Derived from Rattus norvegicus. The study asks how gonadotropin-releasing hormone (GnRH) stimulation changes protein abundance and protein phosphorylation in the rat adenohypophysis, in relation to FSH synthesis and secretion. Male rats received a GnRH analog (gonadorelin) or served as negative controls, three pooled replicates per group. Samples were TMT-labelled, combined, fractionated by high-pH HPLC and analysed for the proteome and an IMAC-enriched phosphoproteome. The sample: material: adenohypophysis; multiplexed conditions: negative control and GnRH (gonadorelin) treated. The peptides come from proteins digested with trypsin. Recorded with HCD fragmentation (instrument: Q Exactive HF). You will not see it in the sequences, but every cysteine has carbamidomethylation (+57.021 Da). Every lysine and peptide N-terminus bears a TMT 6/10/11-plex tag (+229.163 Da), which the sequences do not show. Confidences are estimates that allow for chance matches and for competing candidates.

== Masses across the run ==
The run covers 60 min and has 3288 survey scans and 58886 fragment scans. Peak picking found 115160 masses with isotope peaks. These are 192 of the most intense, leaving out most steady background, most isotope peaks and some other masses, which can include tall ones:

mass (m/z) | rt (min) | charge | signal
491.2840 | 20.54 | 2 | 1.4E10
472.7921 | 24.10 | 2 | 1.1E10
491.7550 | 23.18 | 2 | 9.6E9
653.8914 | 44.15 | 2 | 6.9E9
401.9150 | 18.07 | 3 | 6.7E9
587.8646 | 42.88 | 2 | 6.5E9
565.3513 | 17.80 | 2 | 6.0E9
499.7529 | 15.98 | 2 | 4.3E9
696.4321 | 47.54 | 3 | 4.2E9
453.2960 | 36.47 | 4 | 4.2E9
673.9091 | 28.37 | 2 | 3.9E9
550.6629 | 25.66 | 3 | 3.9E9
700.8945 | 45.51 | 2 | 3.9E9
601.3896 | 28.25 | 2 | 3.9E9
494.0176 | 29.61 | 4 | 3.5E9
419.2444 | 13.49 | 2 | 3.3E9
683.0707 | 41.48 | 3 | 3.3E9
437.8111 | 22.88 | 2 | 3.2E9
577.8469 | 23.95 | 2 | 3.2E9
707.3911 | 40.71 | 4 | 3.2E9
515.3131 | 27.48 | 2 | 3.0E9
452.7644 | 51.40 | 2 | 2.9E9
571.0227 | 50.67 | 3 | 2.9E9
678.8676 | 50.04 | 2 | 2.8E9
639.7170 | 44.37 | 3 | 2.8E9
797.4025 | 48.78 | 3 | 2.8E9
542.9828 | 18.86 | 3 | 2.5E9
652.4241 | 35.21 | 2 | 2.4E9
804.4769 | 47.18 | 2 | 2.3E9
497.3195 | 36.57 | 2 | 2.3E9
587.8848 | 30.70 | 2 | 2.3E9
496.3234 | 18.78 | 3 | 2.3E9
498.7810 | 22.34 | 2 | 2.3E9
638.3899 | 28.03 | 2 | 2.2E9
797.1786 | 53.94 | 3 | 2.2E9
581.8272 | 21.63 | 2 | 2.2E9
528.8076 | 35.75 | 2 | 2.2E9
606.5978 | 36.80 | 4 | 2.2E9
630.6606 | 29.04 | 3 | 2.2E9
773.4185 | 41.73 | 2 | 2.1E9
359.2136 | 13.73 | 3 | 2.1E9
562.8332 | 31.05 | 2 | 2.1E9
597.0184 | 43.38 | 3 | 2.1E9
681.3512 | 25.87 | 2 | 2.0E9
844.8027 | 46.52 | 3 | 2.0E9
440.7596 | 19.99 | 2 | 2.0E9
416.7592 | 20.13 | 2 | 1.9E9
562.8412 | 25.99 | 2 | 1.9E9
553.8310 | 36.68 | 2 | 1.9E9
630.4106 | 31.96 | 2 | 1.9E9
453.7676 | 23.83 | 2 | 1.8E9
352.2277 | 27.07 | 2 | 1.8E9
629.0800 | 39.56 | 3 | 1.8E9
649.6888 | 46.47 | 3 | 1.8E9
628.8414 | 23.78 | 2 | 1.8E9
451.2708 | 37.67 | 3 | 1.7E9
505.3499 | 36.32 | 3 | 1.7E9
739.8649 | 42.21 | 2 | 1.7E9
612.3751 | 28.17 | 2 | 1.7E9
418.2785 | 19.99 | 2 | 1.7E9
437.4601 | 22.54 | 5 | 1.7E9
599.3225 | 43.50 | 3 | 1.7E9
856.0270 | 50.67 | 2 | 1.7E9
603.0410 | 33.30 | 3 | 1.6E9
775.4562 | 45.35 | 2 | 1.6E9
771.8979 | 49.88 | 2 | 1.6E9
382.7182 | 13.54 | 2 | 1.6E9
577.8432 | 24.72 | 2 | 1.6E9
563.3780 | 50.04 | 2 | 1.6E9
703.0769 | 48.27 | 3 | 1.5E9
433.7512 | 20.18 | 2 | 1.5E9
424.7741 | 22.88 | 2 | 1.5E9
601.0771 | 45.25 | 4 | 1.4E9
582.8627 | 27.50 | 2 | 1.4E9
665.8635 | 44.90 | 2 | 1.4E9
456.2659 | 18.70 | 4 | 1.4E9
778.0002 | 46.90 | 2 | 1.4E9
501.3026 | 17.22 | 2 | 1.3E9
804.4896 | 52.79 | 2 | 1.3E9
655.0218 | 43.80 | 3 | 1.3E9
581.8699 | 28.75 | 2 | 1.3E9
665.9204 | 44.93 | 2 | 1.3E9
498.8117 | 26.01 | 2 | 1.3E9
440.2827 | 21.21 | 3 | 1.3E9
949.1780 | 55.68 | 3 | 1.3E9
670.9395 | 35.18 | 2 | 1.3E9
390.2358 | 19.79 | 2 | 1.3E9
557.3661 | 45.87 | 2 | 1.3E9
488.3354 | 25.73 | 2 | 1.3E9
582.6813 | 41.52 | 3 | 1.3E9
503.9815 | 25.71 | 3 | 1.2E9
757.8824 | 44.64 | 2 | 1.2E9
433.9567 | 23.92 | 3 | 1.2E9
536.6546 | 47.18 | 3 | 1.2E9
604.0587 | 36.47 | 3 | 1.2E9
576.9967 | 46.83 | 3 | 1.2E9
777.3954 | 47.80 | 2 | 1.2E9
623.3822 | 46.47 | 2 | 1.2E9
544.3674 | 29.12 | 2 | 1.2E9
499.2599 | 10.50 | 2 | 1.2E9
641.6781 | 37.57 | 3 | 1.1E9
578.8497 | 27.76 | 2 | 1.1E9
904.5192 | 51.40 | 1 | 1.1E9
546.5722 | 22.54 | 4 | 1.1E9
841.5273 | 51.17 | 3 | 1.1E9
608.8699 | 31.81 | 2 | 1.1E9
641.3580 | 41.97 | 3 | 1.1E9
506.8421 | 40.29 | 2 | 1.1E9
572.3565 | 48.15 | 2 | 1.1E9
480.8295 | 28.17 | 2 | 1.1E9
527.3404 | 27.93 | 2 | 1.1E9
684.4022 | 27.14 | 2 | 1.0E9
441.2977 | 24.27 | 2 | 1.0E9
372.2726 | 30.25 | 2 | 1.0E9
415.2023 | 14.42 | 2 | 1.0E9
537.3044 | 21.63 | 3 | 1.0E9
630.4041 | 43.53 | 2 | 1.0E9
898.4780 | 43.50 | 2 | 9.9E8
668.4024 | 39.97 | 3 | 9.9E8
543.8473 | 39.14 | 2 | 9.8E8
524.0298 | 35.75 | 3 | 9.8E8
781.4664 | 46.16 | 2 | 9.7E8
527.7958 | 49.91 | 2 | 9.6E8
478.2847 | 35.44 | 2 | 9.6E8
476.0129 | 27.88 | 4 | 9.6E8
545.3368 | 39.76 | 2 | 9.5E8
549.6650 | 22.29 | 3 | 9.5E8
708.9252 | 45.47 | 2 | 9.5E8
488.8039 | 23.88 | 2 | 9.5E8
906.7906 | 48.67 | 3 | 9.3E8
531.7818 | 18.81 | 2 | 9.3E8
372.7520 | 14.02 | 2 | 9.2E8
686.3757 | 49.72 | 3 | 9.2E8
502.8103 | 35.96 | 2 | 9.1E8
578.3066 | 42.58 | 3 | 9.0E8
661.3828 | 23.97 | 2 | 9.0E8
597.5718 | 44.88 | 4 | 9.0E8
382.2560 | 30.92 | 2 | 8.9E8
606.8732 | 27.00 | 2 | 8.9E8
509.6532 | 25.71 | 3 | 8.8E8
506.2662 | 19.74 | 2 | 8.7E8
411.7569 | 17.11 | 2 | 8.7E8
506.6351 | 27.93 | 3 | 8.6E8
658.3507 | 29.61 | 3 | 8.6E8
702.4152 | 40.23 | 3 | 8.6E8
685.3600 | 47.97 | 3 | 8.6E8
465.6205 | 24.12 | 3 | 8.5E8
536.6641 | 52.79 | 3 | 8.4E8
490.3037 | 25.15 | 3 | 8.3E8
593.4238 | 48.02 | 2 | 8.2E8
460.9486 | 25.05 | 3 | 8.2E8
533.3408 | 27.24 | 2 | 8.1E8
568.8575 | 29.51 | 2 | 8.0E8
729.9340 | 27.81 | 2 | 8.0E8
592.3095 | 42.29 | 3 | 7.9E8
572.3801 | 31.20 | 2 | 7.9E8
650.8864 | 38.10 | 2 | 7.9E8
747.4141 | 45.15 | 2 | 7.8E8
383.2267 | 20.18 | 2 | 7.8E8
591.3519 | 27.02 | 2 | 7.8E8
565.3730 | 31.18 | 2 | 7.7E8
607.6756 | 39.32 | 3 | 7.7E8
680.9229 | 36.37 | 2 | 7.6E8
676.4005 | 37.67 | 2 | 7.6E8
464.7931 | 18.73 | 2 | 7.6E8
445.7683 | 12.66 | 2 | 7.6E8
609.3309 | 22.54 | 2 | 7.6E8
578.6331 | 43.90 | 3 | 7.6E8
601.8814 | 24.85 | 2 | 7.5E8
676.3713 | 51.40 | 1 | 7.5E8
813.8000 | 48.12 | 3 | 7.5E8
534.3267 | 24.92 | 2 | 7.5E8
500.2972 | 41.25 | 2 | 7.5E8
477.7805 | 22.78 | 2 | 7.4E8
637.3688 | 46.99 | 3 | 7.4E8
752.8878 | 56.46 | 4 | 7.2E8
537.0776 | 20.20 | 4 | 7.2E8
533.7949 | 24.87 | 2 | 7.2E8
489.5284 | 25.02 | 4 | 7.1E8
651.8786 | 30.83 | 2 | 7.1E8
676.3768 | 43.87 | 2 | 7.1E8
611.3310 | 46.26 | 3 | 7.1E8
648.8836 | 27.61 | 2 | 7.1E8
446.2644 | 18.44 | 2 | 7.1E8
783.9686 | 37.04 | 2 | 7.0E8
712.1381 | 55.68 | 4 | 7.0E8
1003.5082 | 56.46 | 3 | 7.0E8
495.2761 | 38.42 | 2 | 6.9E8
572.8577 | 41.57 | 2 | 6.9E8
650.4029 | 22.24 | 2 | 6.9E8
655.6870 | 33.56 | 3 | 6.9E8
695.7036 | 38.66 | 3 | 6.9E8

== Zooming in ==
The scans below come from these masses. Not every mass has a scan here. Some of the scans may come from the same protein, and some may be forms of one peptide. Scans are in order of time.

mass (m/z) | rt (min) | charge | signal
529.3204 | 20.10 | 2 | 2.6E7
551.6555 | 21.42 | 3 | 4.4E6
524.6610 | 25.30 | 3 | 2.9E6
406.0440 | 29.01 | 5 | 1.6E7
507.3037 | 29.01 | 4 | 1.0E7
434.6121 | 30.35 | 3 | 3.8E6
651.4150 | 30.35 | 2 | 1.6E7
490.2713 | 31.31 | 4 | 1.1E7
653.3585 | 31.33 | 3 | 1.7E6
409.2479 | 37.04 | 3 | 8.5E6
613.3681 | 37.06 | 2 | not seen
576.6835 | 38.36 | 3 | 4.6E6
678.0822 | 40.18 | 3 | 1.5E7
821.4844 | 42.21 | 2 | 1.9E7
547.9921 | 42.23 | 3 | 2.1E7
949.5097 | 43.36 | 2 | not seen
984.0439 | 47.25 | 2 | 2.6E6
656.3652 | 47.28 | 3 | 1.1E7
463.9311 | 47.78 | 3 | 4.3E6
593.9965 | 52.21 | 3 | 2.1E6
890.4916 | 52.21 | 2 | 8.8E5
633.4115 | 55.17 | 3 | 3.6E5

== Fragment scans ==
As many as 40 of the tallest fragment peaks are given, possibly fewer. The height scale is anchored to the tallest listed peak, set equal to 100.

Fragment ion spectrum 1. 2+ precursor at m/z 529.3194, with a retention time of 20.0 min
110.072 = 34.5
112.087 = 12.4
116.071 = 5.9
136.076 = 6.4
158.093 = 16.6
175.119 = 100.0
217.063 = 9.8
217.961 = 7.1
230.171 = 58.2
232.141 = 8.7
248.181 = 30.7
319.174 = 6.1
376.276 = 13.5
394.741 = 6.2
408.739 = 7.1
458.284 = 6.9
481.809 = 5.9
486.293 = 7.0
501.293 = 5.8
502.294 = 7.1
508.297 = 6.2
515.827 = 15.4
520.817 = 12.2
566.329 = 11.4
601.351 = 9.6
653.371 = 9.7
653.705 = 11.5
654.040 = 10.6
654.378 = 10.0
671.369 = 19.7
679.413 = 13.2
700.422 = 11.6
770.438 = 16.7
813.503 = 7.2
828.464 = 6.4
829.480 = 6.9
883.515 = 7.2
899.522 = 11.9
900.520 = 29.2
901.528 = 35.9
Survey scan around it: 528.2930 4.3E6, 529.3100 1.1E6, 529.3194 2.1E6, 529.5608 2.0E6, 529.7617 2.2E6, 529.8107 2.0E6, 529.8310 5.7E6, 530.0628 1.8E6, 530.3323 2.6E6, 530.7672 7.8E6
Putative peptide: NAAANVLR (confidence 98%)
Peak annotations: 112.087 [imm(R-NH3)]; 158.093 [y1-NH3+]; 175.119 [y1+]; 230.171 [intact tag]; 486.293 [b3+]; 671.369 [b5+]; 770.438 [b6+]; 883.515 [b7+]

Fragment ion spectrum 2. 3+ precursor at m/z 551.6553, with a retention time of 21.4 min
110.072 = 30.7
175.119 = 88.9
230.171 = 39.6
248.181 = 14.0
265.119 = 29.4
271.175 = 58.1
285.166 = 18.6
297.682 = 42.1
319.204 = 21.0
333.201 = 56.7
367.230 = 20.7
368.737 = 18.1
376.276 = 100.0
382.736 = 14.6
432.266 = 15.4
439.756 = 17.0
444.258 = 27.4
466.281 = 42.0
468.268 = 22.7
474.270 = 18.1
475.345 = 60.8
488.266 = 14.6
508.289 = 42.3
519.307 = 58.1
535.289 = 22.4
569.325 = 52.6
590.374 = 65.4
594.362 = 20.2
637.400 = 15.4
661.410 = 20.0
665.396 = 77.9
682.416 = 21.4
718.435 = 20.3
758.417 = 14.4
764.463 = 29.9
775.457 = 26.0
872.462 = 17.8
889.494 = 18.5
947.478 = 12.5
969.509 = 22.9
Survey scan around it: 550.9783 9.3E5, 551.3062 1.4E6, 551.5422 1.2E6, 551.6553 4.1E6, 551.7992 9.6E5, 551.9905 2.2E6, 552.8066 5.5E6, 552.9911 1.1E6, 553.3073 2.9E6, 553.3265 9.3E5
Putative peptide: HLGGAVNGGADVK (confidence 99%)
Peak annotations: 110.072 [imm(H)]; 230.171 [intact tag]; 297.682 [b4++]; 333.201 [b5++]; 367.230 [b1+]; 376.276 [y1+]; 382.736 [b6++]; 439.756 [b7++]; 468.268 [b8++]; 475.345 [y2+]; 488.266 [b9-NH3++]; 590.374 [y3+]; 594.362 [b4+]; 637.400 [a5+]; 661.410 [y4+]; 665.396 [b5+]; 718.435 [y5+]; 764.463 [b6+]; 775.457 [y6+]; 872.462 [y7-NH3+]; 889.494 [y7+]

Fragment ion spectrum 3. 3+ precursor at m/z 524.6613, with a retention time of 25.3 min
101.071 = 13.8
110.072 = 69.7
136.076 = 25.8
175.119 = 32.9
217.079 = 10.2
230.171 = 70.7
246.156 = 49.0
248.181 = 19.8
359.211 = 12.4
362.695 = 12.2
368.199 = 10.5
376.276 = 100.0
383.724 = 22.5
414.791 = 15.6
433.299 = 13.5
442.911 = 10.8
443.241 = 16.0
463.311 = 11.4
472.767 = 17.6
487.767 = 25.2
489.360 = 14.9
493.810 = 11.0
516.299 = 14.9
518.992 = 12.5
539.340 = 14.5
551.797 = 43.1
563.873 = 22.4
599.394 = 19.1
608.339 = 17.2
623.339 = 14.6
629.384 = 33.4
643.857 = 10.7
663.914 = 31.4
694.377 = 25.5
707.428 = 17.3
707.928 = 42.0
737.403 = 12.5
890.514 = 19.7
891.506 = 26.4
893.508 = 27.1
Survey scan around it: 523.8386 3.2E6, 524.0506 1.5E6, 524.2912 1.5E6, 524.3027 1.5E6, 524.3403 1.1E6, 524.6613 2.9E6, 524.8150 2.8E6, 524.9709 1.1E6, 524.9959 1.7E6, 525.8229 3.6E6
Putative peptide: KLQALNAEAR (confidence 99%)
Peak annotations: 101.071 [imm(Q)]; 175.119 [y1+]; 230.171 [intact tag]; 246.156 [y2+]; 414.791 [b3++]; 563.873 [b6++]; 599.394 [b7++]; 663.914 [b8++]

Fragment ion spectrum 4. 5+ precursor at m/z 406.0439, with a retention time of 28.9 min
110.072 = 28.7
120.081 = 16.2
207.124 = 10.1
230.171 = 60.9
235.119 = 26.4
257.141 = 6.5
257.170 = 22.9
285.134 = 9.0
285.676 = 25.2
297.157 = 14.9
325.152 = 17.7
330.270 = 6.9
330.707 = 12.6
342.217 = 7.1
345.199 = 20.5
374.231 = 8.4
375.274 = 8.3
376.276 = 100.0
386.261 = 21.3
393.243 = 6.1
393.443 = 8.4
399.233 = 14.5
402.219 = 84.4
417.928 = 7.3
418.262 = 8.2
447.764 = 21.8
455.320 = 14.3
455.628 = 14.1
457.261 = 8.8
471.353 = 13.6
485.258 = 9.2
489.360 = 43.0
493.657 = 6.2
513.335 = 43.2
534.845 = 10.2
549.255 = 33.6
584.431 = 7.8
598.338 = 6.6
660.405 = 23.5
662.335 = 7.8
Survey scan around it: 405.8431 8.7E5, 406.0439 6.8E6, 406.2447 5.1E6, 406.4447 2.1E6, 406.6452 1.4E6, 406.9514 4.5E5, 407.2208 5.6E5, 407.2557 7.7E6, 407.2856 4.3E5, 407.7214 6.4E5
Putative peptide: N[Deamidated]GM[Oxidation]ILKPHFHK (confidence 99%)
Peak annotations: 110.072 [imm(H)]; 120.081 [imm(F)]; 207.124 [int. PH-CO]; 230.171 [intact tag]; 235.119 [int. PH]; 257.141 [int. HF-CO]; 257.170 [y2++]; 285.134 [int. HF]; 330.707 [y3++]; 345.199 [b1+]; 376.276 [y1+]; 393.243 [parent-CH4SO^5]; 393.443 [parent-CH4SO^5 isotope]; 399.233 [y4++]; 402.219 [b2+]; 417.928 [y6+++]; 418.262 [y6+++ isotope]; 447.764 [y5++]; 455.320 [int. KP]; 455.628 [y7+++]; 471.353 [int. LK]; 485.258 [b3-CH4SO+]; 513.335 [y2+]; 549.255 [b3+]; 584.431 [int. ILK]; 598.338 [b4-CH4SO+]; 660.405 [y3+]; 662.335 [b4+]

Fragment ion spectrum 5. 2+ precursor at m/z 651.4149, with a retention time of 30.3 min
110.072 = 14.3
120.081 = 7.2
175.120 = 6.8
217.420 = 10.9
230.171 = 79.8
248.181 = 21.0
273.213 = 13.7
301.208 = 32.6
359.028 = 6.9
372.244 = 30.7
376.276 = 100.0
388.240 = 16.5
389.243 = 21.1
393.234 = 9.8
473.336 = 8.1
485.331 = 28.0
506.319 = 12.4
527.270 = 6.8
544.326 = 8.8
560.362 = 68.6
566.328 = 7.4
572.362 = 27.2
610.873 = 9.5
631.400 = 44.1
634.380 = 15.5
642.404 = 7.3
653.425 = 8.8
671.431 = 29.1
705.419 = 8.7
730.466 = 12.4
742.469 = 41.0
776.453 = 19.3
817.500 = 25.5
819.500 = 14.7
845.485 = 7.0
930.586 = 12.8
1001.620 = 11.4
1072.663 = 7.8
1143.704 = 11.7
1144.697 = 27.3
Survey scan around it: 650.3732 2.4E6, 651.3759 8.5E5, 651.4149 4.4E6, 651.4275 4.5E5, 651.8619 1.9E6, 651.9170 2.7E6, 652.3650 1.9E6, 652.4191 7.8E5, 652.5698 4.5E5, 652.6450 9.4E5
Putative peptide: AALSVAPSK (confidence 99%)
Peak annotations: 230.171 [intact tag]; 273.213 [a1+]; 301.208 [b1+]; 372.244 [b2+]; 376.276 [y1+]; 485.331 [b3+]; 560.362 [y3+]; 572.362 [b4+]; 631.400 [y4+]; 642.404 [parent-H2O++]; 653.425 [b5-H2O+]; 671.431 [b5+]; 730.466 [y5+]; 742.469 [b6+]; 817.500 [y6+]; 930.586 [y7+]; 1001.620 [y8+]

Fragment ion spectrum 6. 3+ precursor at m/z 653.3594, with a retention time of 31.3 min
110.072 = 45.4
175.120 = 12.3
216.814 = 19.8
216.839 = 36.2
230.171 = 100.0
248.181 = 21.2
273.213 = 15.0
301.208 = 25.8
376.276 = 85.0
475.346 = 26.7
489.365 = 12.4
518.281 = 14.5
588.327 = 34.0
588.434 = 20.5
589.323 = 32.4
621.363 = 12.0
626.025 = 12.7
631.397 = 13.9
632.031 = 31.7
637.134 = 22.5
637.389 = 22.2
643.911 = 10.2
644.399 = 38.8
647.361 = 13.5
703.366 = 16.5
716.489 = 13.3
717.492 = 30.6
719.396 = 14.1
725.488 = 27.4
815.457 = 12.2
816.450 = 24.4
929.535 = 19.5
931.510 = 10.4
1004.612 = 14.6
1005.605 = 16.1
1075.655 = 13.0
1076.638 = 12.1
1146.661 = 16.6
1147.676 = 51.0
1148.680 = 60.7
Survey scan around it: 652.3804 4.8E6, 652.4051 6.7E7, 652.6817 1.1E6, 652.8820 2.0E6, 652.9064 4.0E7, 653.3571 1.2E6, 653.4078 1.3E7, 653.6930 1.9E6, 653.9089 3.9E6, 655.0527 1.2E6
Putative peptide: FLGGDM[Oxidation]EHTHLVK (confidence 90%)
Peak annotations: 110.072 [imm(H)]; 230.171 [intact tag]; 376.276 [y1+]; 475.346 [y2+]; 588.434 [y3+]; 632.031 [parent-CH4SO+++]; 647.361 [parent-H2O+++]; 719.396 [b5+]; 725.488 [y4+]

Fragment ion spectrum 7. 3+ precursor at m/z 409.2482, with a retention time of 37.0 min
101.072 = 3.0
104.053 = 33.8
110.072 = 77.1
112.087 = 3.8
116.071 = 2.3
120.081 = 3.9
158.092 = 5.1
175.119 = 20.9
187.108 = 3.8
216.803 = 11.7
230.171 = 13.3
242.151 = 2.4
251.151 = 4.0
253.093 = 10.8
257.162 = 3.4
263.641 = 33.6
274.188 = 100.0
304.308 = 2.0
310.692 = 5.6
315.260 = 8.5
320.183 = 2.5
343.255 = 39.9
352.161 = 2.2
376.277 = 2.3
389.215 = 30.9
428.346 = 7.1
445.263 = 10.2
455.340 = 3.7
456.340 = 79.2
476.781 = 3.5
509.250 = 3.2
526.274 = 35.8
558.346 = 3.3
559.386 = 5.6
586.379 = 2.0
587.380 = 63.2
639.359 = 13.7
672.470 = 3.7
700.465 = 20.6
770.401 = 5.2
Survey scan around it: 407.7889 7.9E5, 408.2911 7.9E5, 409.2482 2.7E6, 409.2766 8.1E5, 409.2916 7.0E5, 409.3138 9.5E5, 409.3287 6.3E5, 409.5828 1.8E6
Putative peptide: LIMLHDVR (confidence 99%)
Peak annotations: 104.053 [imm(M)]; 110.072 [imm(H)]; 112.087 [imm(R-NH3)]; 158.092 [y1-NH3+]; 175.119 [y1+]; 230.171 [intact tag]; 251.151 [int. LH]; 253.093 [int. HD]; 257.162 [y2-NH3+]; 263.641 [y4++]; 274.188 [y2+]; 315.260 [a1+]; 320.183 [y5++]; 343.255 [b1+]; 352.161 [int. HDV]; 389.215 [y3+]; 428.346 [a2+]; 456.340 [b2+]; 476.781 [b6++]; 509.250 [y4-NH3+]; 526.274 [y4+]; 559.386 [a3+]; 587.380 [b3+]; 639.359 [y5+]; 672.470 [a4+]; 700.465 [b4+]; 770.401 [y6+]

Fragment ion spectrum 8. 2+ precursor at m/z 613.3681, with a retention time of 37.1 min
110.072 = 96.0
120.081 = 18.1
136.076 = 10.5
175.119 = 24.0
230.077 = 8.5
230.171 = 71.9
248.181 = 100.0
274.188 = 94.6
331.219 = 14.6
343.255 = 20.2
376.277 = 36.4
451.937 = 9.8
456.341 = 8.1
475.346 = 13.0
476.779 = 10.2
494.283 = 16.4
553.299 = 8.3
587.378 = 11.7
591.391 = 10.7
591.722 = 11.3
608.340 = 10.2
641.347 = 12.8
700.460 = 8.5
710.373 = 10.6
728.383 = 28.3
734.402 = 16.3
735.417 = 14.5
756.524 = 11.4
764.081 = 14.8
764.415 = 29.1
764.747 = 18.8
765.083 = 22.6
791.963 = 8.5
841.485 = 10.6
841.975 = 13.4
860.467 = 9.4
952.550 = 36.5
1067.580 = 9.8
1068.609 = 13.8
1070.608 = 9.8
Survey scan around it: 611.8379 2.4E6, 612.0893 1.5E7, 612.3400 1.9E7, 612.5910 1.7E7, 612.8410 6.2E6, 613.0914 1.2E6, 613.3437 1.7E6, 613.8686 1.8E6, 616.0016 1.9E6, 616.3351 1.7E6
The same neutral mass as scan 7, in a different charge state and at about the same time. Shared peaks include that scan's b1+, b2+, b3+, b4+, b6++, y1+ and y2+.
Putative peptide: LIMLHDVR (confidence 99%)
Peak annotations: 110.072 [imm(H)]; 175.119 [y1+]; 230.171 [intact tag]; 274.188 [y2+]; 343.255 [b1+]; 456.341 [b2+]; 476.779 [b6++]; 587.378 [b3+]; 700.460 [b4+]; 952.550 [b6+]

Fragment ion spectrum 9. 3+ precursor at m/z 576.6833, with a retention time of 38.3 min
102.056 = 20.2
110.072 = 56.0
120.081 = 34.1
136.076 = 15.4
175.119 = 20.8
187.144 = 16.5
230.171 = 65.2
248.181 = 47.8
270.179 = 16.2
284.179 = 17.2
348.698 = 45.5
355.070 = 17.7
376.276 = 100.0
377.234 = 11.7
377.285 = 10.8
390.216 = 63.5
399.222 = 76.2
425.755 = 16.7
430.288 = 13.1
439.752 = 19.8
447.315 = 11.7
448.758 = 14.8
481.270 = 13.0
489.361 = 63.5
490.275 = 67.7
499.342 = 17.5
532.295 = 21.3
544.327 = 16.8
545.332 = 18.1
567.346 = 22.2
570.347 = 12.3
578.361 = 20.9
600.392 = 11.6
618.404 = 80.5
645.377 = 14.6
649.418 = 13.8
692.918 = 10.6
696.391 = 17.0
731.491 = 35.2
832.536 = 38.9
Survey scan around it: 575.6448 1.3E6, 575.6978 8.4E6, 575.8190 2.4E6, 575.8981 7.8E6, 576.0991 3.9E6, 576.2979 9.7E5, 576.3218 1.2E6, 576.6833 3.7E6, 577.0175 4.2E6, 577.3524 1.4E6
Putative peptide: LSHETVTIELK (confidence 99%)
Peak annotations: 102.056 [imm(E)]; 110.072 [imm(H)]; 230.171 [intact tag]; 284.179 [b3++]; 348.698 [b4++]; 376.276 [y1+]; 390.216 [b5-H2O++]; 399.222 [b5++]; 430.288 [b2+]; 439.752 [b6-H2O++]; 448.758 [b6++]; 489.361 [y2+]; 490.275 [b7-H2O++]; 567.346 [b3+]; 600.392 [y3-H2O+]; 618.404 [y3+]; 696.391 [b4+]; 731.491 [y4+]; 832.536 [y5+]

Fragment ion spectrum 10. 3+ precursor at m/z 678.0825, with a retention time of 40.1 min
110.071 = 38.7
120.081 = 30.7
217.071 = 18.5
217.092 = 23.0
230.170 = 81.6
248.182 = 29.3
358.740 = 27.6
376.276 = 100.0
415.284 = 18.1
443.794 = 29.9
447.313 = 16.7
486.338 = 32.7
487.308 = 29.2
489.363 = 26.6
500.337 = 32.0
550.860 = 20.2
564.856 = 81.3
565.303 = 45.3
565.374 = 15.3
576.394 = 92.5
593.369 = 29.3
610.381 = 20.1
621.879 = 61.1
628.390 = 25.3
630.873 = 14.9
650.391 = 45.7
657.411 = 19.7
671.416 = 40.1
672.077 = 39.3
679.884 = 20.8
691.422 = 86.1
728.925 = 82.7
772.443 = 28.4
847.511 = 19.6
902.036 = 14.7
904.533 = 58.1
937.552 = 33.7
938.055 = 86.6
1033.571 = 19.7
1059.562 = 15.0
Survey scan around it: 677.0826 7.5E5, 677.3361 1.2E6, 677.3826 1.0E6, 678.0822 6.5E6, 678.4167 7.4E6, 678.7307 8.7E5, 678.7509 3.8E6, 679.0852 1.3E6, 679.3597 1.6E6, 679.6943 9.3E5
Putative peptide: KELGLEGGVDSLK (confidence 99%)
Peak annotations: 230.170 [intact tag]; 358.740 [b2++]; 376.276 [y1+]; 415.284 [b3++]; 443.794 [b4++]; 489.363 [y2+]; 500.337 [b5++]; 564.856 [b6++]; 576.394 [y3+]; 593.369 [b7++]; 621.879 [b8++]; 671.416 [b9++]; 672.077 [parent-H2O+++]; 691.422 [y4+]; 728.925 [b10++]; 772.443 [b11++]; 847.511 [y6+]; 904.533 [y7+]; 1033.571 [y8+]

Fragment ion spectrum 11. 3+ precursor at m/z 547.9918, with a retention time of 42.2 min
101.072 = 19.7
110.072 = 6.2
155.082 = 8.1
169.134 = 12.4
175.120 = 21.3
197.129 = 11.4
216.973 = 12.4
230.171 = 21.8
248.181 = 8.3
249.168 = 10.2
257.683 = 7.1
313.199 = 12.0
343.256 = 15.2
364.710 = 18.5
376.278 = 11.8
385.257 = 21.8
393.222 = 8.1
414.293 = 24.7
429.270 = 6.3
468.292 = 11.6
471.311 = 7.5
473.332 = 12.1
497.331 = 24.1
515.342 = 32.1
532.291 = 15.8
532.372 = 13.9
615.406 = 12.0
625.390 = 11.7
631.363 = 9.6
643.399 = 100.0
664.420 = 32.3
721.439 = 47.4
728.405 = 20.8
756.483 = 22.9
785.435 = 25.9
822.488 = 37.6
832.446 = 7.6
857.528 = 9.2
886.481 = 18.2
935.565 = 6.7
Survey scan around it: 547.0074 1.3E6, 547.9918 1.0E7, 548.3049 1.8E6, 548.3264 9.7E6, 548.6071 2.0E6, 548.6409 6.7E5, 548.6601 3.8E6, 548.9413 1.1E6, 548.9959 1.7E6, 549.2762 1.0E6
Putative peptide: LATQLTGPVM[Oxidation]PIR (confidence 99%)
Peak annotations: 101.072 [imm(Q)]; 155.082 [int. GP]; 169.134 [int. PV-CO]; 175.120 [y1+]; 197.129 [int. PV]; 230.171 [intact tag]; 343.256 [b1+]; 364.710 [y6++]; 385.257 [y3+]; 393.222 [y7++]; 414.293 [b2+]; 468.292 [y4-CH4SO+]; 497.331 [b3-H2O+]; 515.342 [b3+]; 532.291 [y4+]; 615.406 [a4+]; 625.390 [b4-H2O+]; 631.363 [y5+]; 643.399 [b4+]; 664.420 [y6-CH4SO+]; 721.439 [y7-CH4SO+]; 756.483 [b5+]; 785.435 [y7+]; 822.488 [y8-CH4SO+]; 857.528 [b6+]; 886.481 [y8+]; 935.565 [y9-CH4SO+]

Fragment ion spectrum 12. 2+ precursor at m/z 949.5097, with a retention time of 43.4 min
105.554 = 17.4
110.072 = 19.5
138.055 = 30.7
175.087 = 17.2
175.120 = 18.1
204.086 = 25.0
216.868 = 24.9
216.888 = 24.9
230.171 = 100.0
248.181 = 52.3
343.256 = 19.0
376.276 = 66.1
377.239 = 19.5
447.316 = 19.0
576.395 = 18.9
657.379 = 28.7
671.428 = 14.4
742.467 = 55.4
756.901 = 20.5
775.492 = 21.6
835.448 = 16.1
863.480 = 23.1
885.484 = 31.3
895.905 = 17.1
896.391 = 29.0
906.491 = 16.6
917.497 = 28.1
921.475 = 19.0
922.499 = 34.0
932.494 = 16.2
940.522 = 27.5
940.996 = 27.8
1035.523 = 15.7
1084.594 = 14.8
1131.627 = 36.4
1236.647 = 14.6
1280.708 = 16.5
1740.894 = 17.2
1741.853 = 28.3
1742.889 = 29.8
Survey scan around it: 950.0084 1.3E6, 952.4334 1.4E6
Putative peptide: FAGSAGWEGTESLK (confidence 90%)
Peak annotations: 230.171 [intact tag]; 376.276 [y1+]; 377.239 [b1+]; 576.395 [y3+]; 940.996 [parent-NH3++]; 1035.523 [b8+]

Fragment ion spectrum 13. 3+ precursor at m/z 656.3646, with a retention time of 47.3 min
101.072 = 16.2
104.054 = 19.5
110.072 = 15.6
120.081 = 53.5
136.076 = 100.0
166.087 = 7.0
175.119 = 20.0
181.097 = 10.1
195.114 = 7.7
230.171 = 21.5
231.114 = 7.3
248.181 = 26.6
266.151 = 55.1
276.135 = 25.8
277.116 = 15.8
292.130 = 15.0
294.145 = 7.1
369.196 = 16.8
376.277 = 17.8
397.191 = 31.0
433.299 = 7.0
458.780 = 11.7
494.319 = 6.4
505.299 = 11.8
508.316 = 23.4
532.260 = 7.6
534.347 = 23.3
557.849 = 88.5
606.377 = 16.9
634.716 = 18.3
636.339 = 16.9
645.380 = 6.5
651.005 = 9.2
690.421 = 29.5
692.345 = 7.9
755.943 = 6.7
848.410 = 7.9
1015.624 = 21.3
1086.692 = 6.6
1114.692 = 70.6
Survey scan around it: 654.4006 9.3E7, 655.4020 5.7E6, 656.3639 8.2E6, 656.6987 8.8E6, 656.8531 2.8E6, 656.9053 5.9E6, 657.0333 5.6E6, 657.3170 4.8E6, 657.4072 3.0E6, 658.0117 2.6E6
Putative peptide: KAEEVVPPAMYQF (confidence 99%)
Peak annotations: 101.072 [imm(Q)]; 104.054 [imm(M)]; 120.081 [imm(F)]; 136.076 [imm(Y)]; 166.087 [y1+]; 195.114 [int. PP]; 230.171 [intact tag]; 266.151 [int. PPA]; 276.135 [y2-H2O+]; 277.116 [y2-NH3+]; 292.130 [int. YQ]; 294.145 [y2+]; 397.191 [int. PPAM]; 458.780 [b4++]; 508.316 [b5++]; 557.849 [b6++]; 606.377 [b7++]; 690.421 [b9++]; 755.943 [b10++]; 1015.624 [b5+]; 1086.692 [a6+]; 1114.692 [b6+]

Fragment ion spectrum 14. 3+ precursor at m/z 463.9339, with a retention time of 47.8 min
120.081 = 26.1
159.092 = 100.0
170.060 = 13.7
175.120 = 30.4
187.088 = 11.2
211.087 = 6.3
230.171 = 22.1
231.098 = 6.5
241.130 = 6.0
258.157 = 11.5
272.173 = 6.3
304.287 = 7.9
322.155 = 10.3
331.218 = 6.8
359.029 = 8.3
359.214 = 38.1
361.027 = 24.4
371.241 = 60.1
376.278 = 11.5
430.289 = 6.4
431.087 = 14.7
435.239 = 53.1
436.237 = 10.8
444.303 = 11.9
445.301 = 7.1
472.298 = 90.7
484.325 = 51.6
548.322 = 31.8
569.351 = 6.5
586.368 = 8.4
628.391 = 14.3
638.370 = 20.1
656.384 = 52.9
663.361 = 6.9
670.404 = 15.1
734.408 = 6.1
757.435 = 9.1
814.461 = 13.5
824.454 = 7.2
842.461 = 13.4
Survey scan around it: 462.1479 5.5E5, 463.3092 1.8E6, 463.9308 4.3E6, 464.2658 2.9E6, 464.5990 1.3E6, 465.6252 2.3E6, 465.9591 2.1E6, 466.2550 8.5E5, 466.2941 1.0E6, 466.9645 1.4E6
Putative peptide: ELPSWILM[Oxidation]R (confidence 99%)
Peak annotations: 159.092 [imm(W)]; 175.120 [y1+]; 230.171 [intact tag]; 258.157 [y2-CH4SO+]; 322.155 [y2+]; 331.218 [a1+]; 359.214 [b1+]; 371.241 [y3-CH4SO+]; 435.239 [y3+]; 444.303 [a2+]; 472.298 [b2+]; 484.325 [y4-CH4SO+]; 548.322 [y4+]; 569.351 [b3+]; 628.391 [a4+]; 638.370 [b4-H2O+]; 656.384 [b4+]; 670.404 [y5-CH4SO+]; 734.408 [y5+]; 757.435 [y6-CH4SO+]; 824.454 [b5-H2O+]; 842.461 [b5+]

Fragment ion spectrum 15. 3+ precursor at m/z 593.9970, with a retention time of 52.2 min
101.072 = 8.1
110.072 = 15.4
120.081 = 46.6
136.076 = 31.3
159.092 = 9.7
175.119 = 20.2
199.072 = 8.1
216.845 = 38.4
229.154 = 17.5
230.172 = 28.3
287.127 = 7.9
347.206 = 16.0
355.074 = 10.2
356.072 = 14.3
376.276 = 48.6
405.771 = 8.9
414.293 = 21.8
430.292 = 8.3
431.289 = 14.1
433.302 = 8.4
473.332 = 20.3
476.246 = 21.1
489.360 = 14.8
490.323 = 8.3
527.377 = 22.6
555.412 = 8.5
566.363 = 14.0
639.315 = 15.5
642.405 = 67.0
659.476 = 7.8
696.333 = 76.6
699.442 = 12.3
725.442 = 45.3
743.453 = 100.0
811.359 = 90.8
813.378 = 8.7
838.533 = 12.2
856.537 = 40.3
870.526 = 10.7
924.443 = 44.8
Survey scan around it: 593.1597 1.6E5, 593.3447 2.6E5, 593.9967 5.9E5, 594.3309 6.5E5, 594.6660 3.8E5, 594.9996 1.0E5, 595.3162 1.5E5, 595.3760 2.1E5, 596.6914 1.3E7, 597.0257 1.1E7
Putative peptide: ALIDTLLDGYETAR (confidence 99%)
Peak annotations: 136.076 [imm(Y)]; 175.119 [y1+]; 230.172 [intact tag]; 347.206 [y3+]; 414.293 [b2+]; 476.246 [y4+]; 527.377 [b3+]; 639.315 [y5+]; 642.405 [b4+]; 696.333 [y6+]; 725.442 [b5-H2O+]; 743.453 [b5+]; 811.359 [y7+]; 838.533 [b6-H2O+]; 856.537 [b6+]; 924.443 [y8+]

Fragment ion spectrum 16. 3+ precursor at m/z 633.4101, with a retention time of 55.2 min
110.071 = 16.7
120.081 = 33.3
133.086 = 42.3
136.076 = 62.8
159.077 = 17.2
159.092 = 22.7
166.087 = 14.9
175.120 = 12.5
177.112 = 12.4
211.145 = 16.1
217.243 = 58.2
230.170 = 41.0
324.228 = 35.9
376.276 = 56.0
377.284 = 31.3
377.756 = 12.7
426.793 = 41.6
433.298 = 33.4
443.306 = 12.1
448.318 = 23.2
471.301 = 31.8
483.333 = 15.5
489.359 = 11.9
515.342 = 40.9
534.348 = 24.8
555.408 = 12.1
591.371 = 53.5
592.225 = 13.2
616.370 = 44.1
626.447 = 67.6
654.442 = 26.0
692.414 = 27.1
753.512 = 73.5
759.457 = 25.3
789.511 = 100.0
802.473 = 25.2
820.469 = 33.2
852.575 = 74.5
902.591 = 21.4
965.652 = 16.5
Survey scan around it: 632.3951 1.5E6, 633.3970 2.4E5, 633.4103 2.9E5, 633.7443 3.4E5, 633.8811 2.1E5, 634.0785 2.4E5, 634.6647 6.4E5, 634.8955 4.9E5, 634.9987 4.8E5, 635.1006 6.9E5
Putative peptide: TLPLVVILGATGTGK (confidence 99%)
Peak annotations: 230.170 [intact tag]; 324.228 [int. LPL]; 376.276 [y1+]; 433.298 [y2+]; 534.348 [y3+]; 591.371 [y4+]; 626.447 [a4+]; 654.442 [b4+]; 692.414 [y5+]; 753.512 [b5+]; 802.473 [y7-H2O+]; 820.469 [y7+]; 852.575 [b6+]; 965.652 [b7+]

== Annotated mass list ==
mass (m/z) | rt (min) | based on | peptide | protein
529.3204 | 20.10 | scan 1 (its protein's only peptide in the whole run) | NAAANVLR | Kcnn3 (or a close relative) (rests on one peptide)
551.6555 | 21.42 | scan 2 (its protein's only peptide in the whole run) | HLGGAVNGGADVK | Ptprn (rests on one peptide)
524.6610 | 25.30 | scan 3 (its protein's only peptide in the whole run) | KLQALNAEAR | Urgcp (rests on one peptide)
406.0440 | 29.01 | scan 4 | N[Deamidated]GM[Oxidation]ILKPHFHK | Rpl13
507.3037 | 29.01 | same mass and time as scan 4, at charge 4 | N[Deamidated]GM[Oxidation]ILKPHFHK | Rpl13
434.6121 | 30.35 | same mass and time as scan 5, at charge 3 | AALSVAPSK | Micos13
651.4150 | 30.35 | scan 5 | AALSVAPSK | Micos13
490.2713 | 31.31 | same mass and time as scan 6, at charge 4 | FLGGDM[Oxidation]EHTHLVK | Ik
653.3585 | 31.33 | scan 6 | FLGGDM[Oxidation]EHTHLVK | Ik
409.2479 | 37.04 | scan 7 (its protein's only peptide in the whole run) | LIMLHDVR | Trappc2b (rests on one peptide)
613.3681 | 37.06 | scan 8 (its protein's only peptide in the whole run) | LIMLHDVR | Trappc2b (rests on one peptide)
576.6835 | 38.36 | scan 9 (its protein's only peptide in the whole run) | LSHETVTIELK | Snrpd1 (rests on one peptide)
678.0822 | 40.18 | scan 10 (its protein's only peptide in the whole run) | KELGLEGGVDSLK | Dnajc9 (rests on one peptide)
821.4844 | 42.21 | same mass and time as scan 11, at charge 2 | LATQLTGPVM[Oxidation]PIR | Rpl13
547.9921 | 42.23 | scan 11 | LATQLTGPVM[Oxidation]PIR | Rpl13
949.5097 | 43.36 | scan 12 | FAGSAGWEGTESLK | Ik
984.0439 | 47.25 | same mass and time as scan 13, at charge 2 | KAEEVVPPAMYQF | Micos13
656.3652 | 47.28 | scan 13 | KAEEVVPPAMYQF | Micos13
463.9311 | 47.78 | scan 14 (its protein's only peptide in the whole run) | ELPSWILM[Oxidation]R | Atp5mf (rests on one peptide)
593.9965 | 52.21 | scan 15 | ALIDTLLDGYETAR | Protein C1orf43 homolog (Q5XII8)
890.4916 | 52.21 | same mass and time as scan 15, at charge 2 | ALIDTLLDGYETAR | Protein C1orf43 homolog (Q5XII8)
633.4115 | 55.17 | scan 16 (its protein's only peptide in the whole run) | TLPLVVILGATGTGK | Trit1 (rests on one peptide)

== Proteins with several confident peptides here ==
- Scans 4 and 11: 2 peptides of Large ribosomal subunit protein eL13 (Rpl13, P41123). These scans cover residues 6-16 and 146-158 of its 211 residues.
- Scans 5 and 13: 2 peptides of MICOS complex subunit MIC13 (Micos13, M0R719). These scans cover residues 43-55 and 94-102 of its 119 residues.
- Scans 6 and 12: 2 peptides of Protein Red (Ik, Q66HG8). These scans cover residues 152-164 and 414-427 of its 557 residues.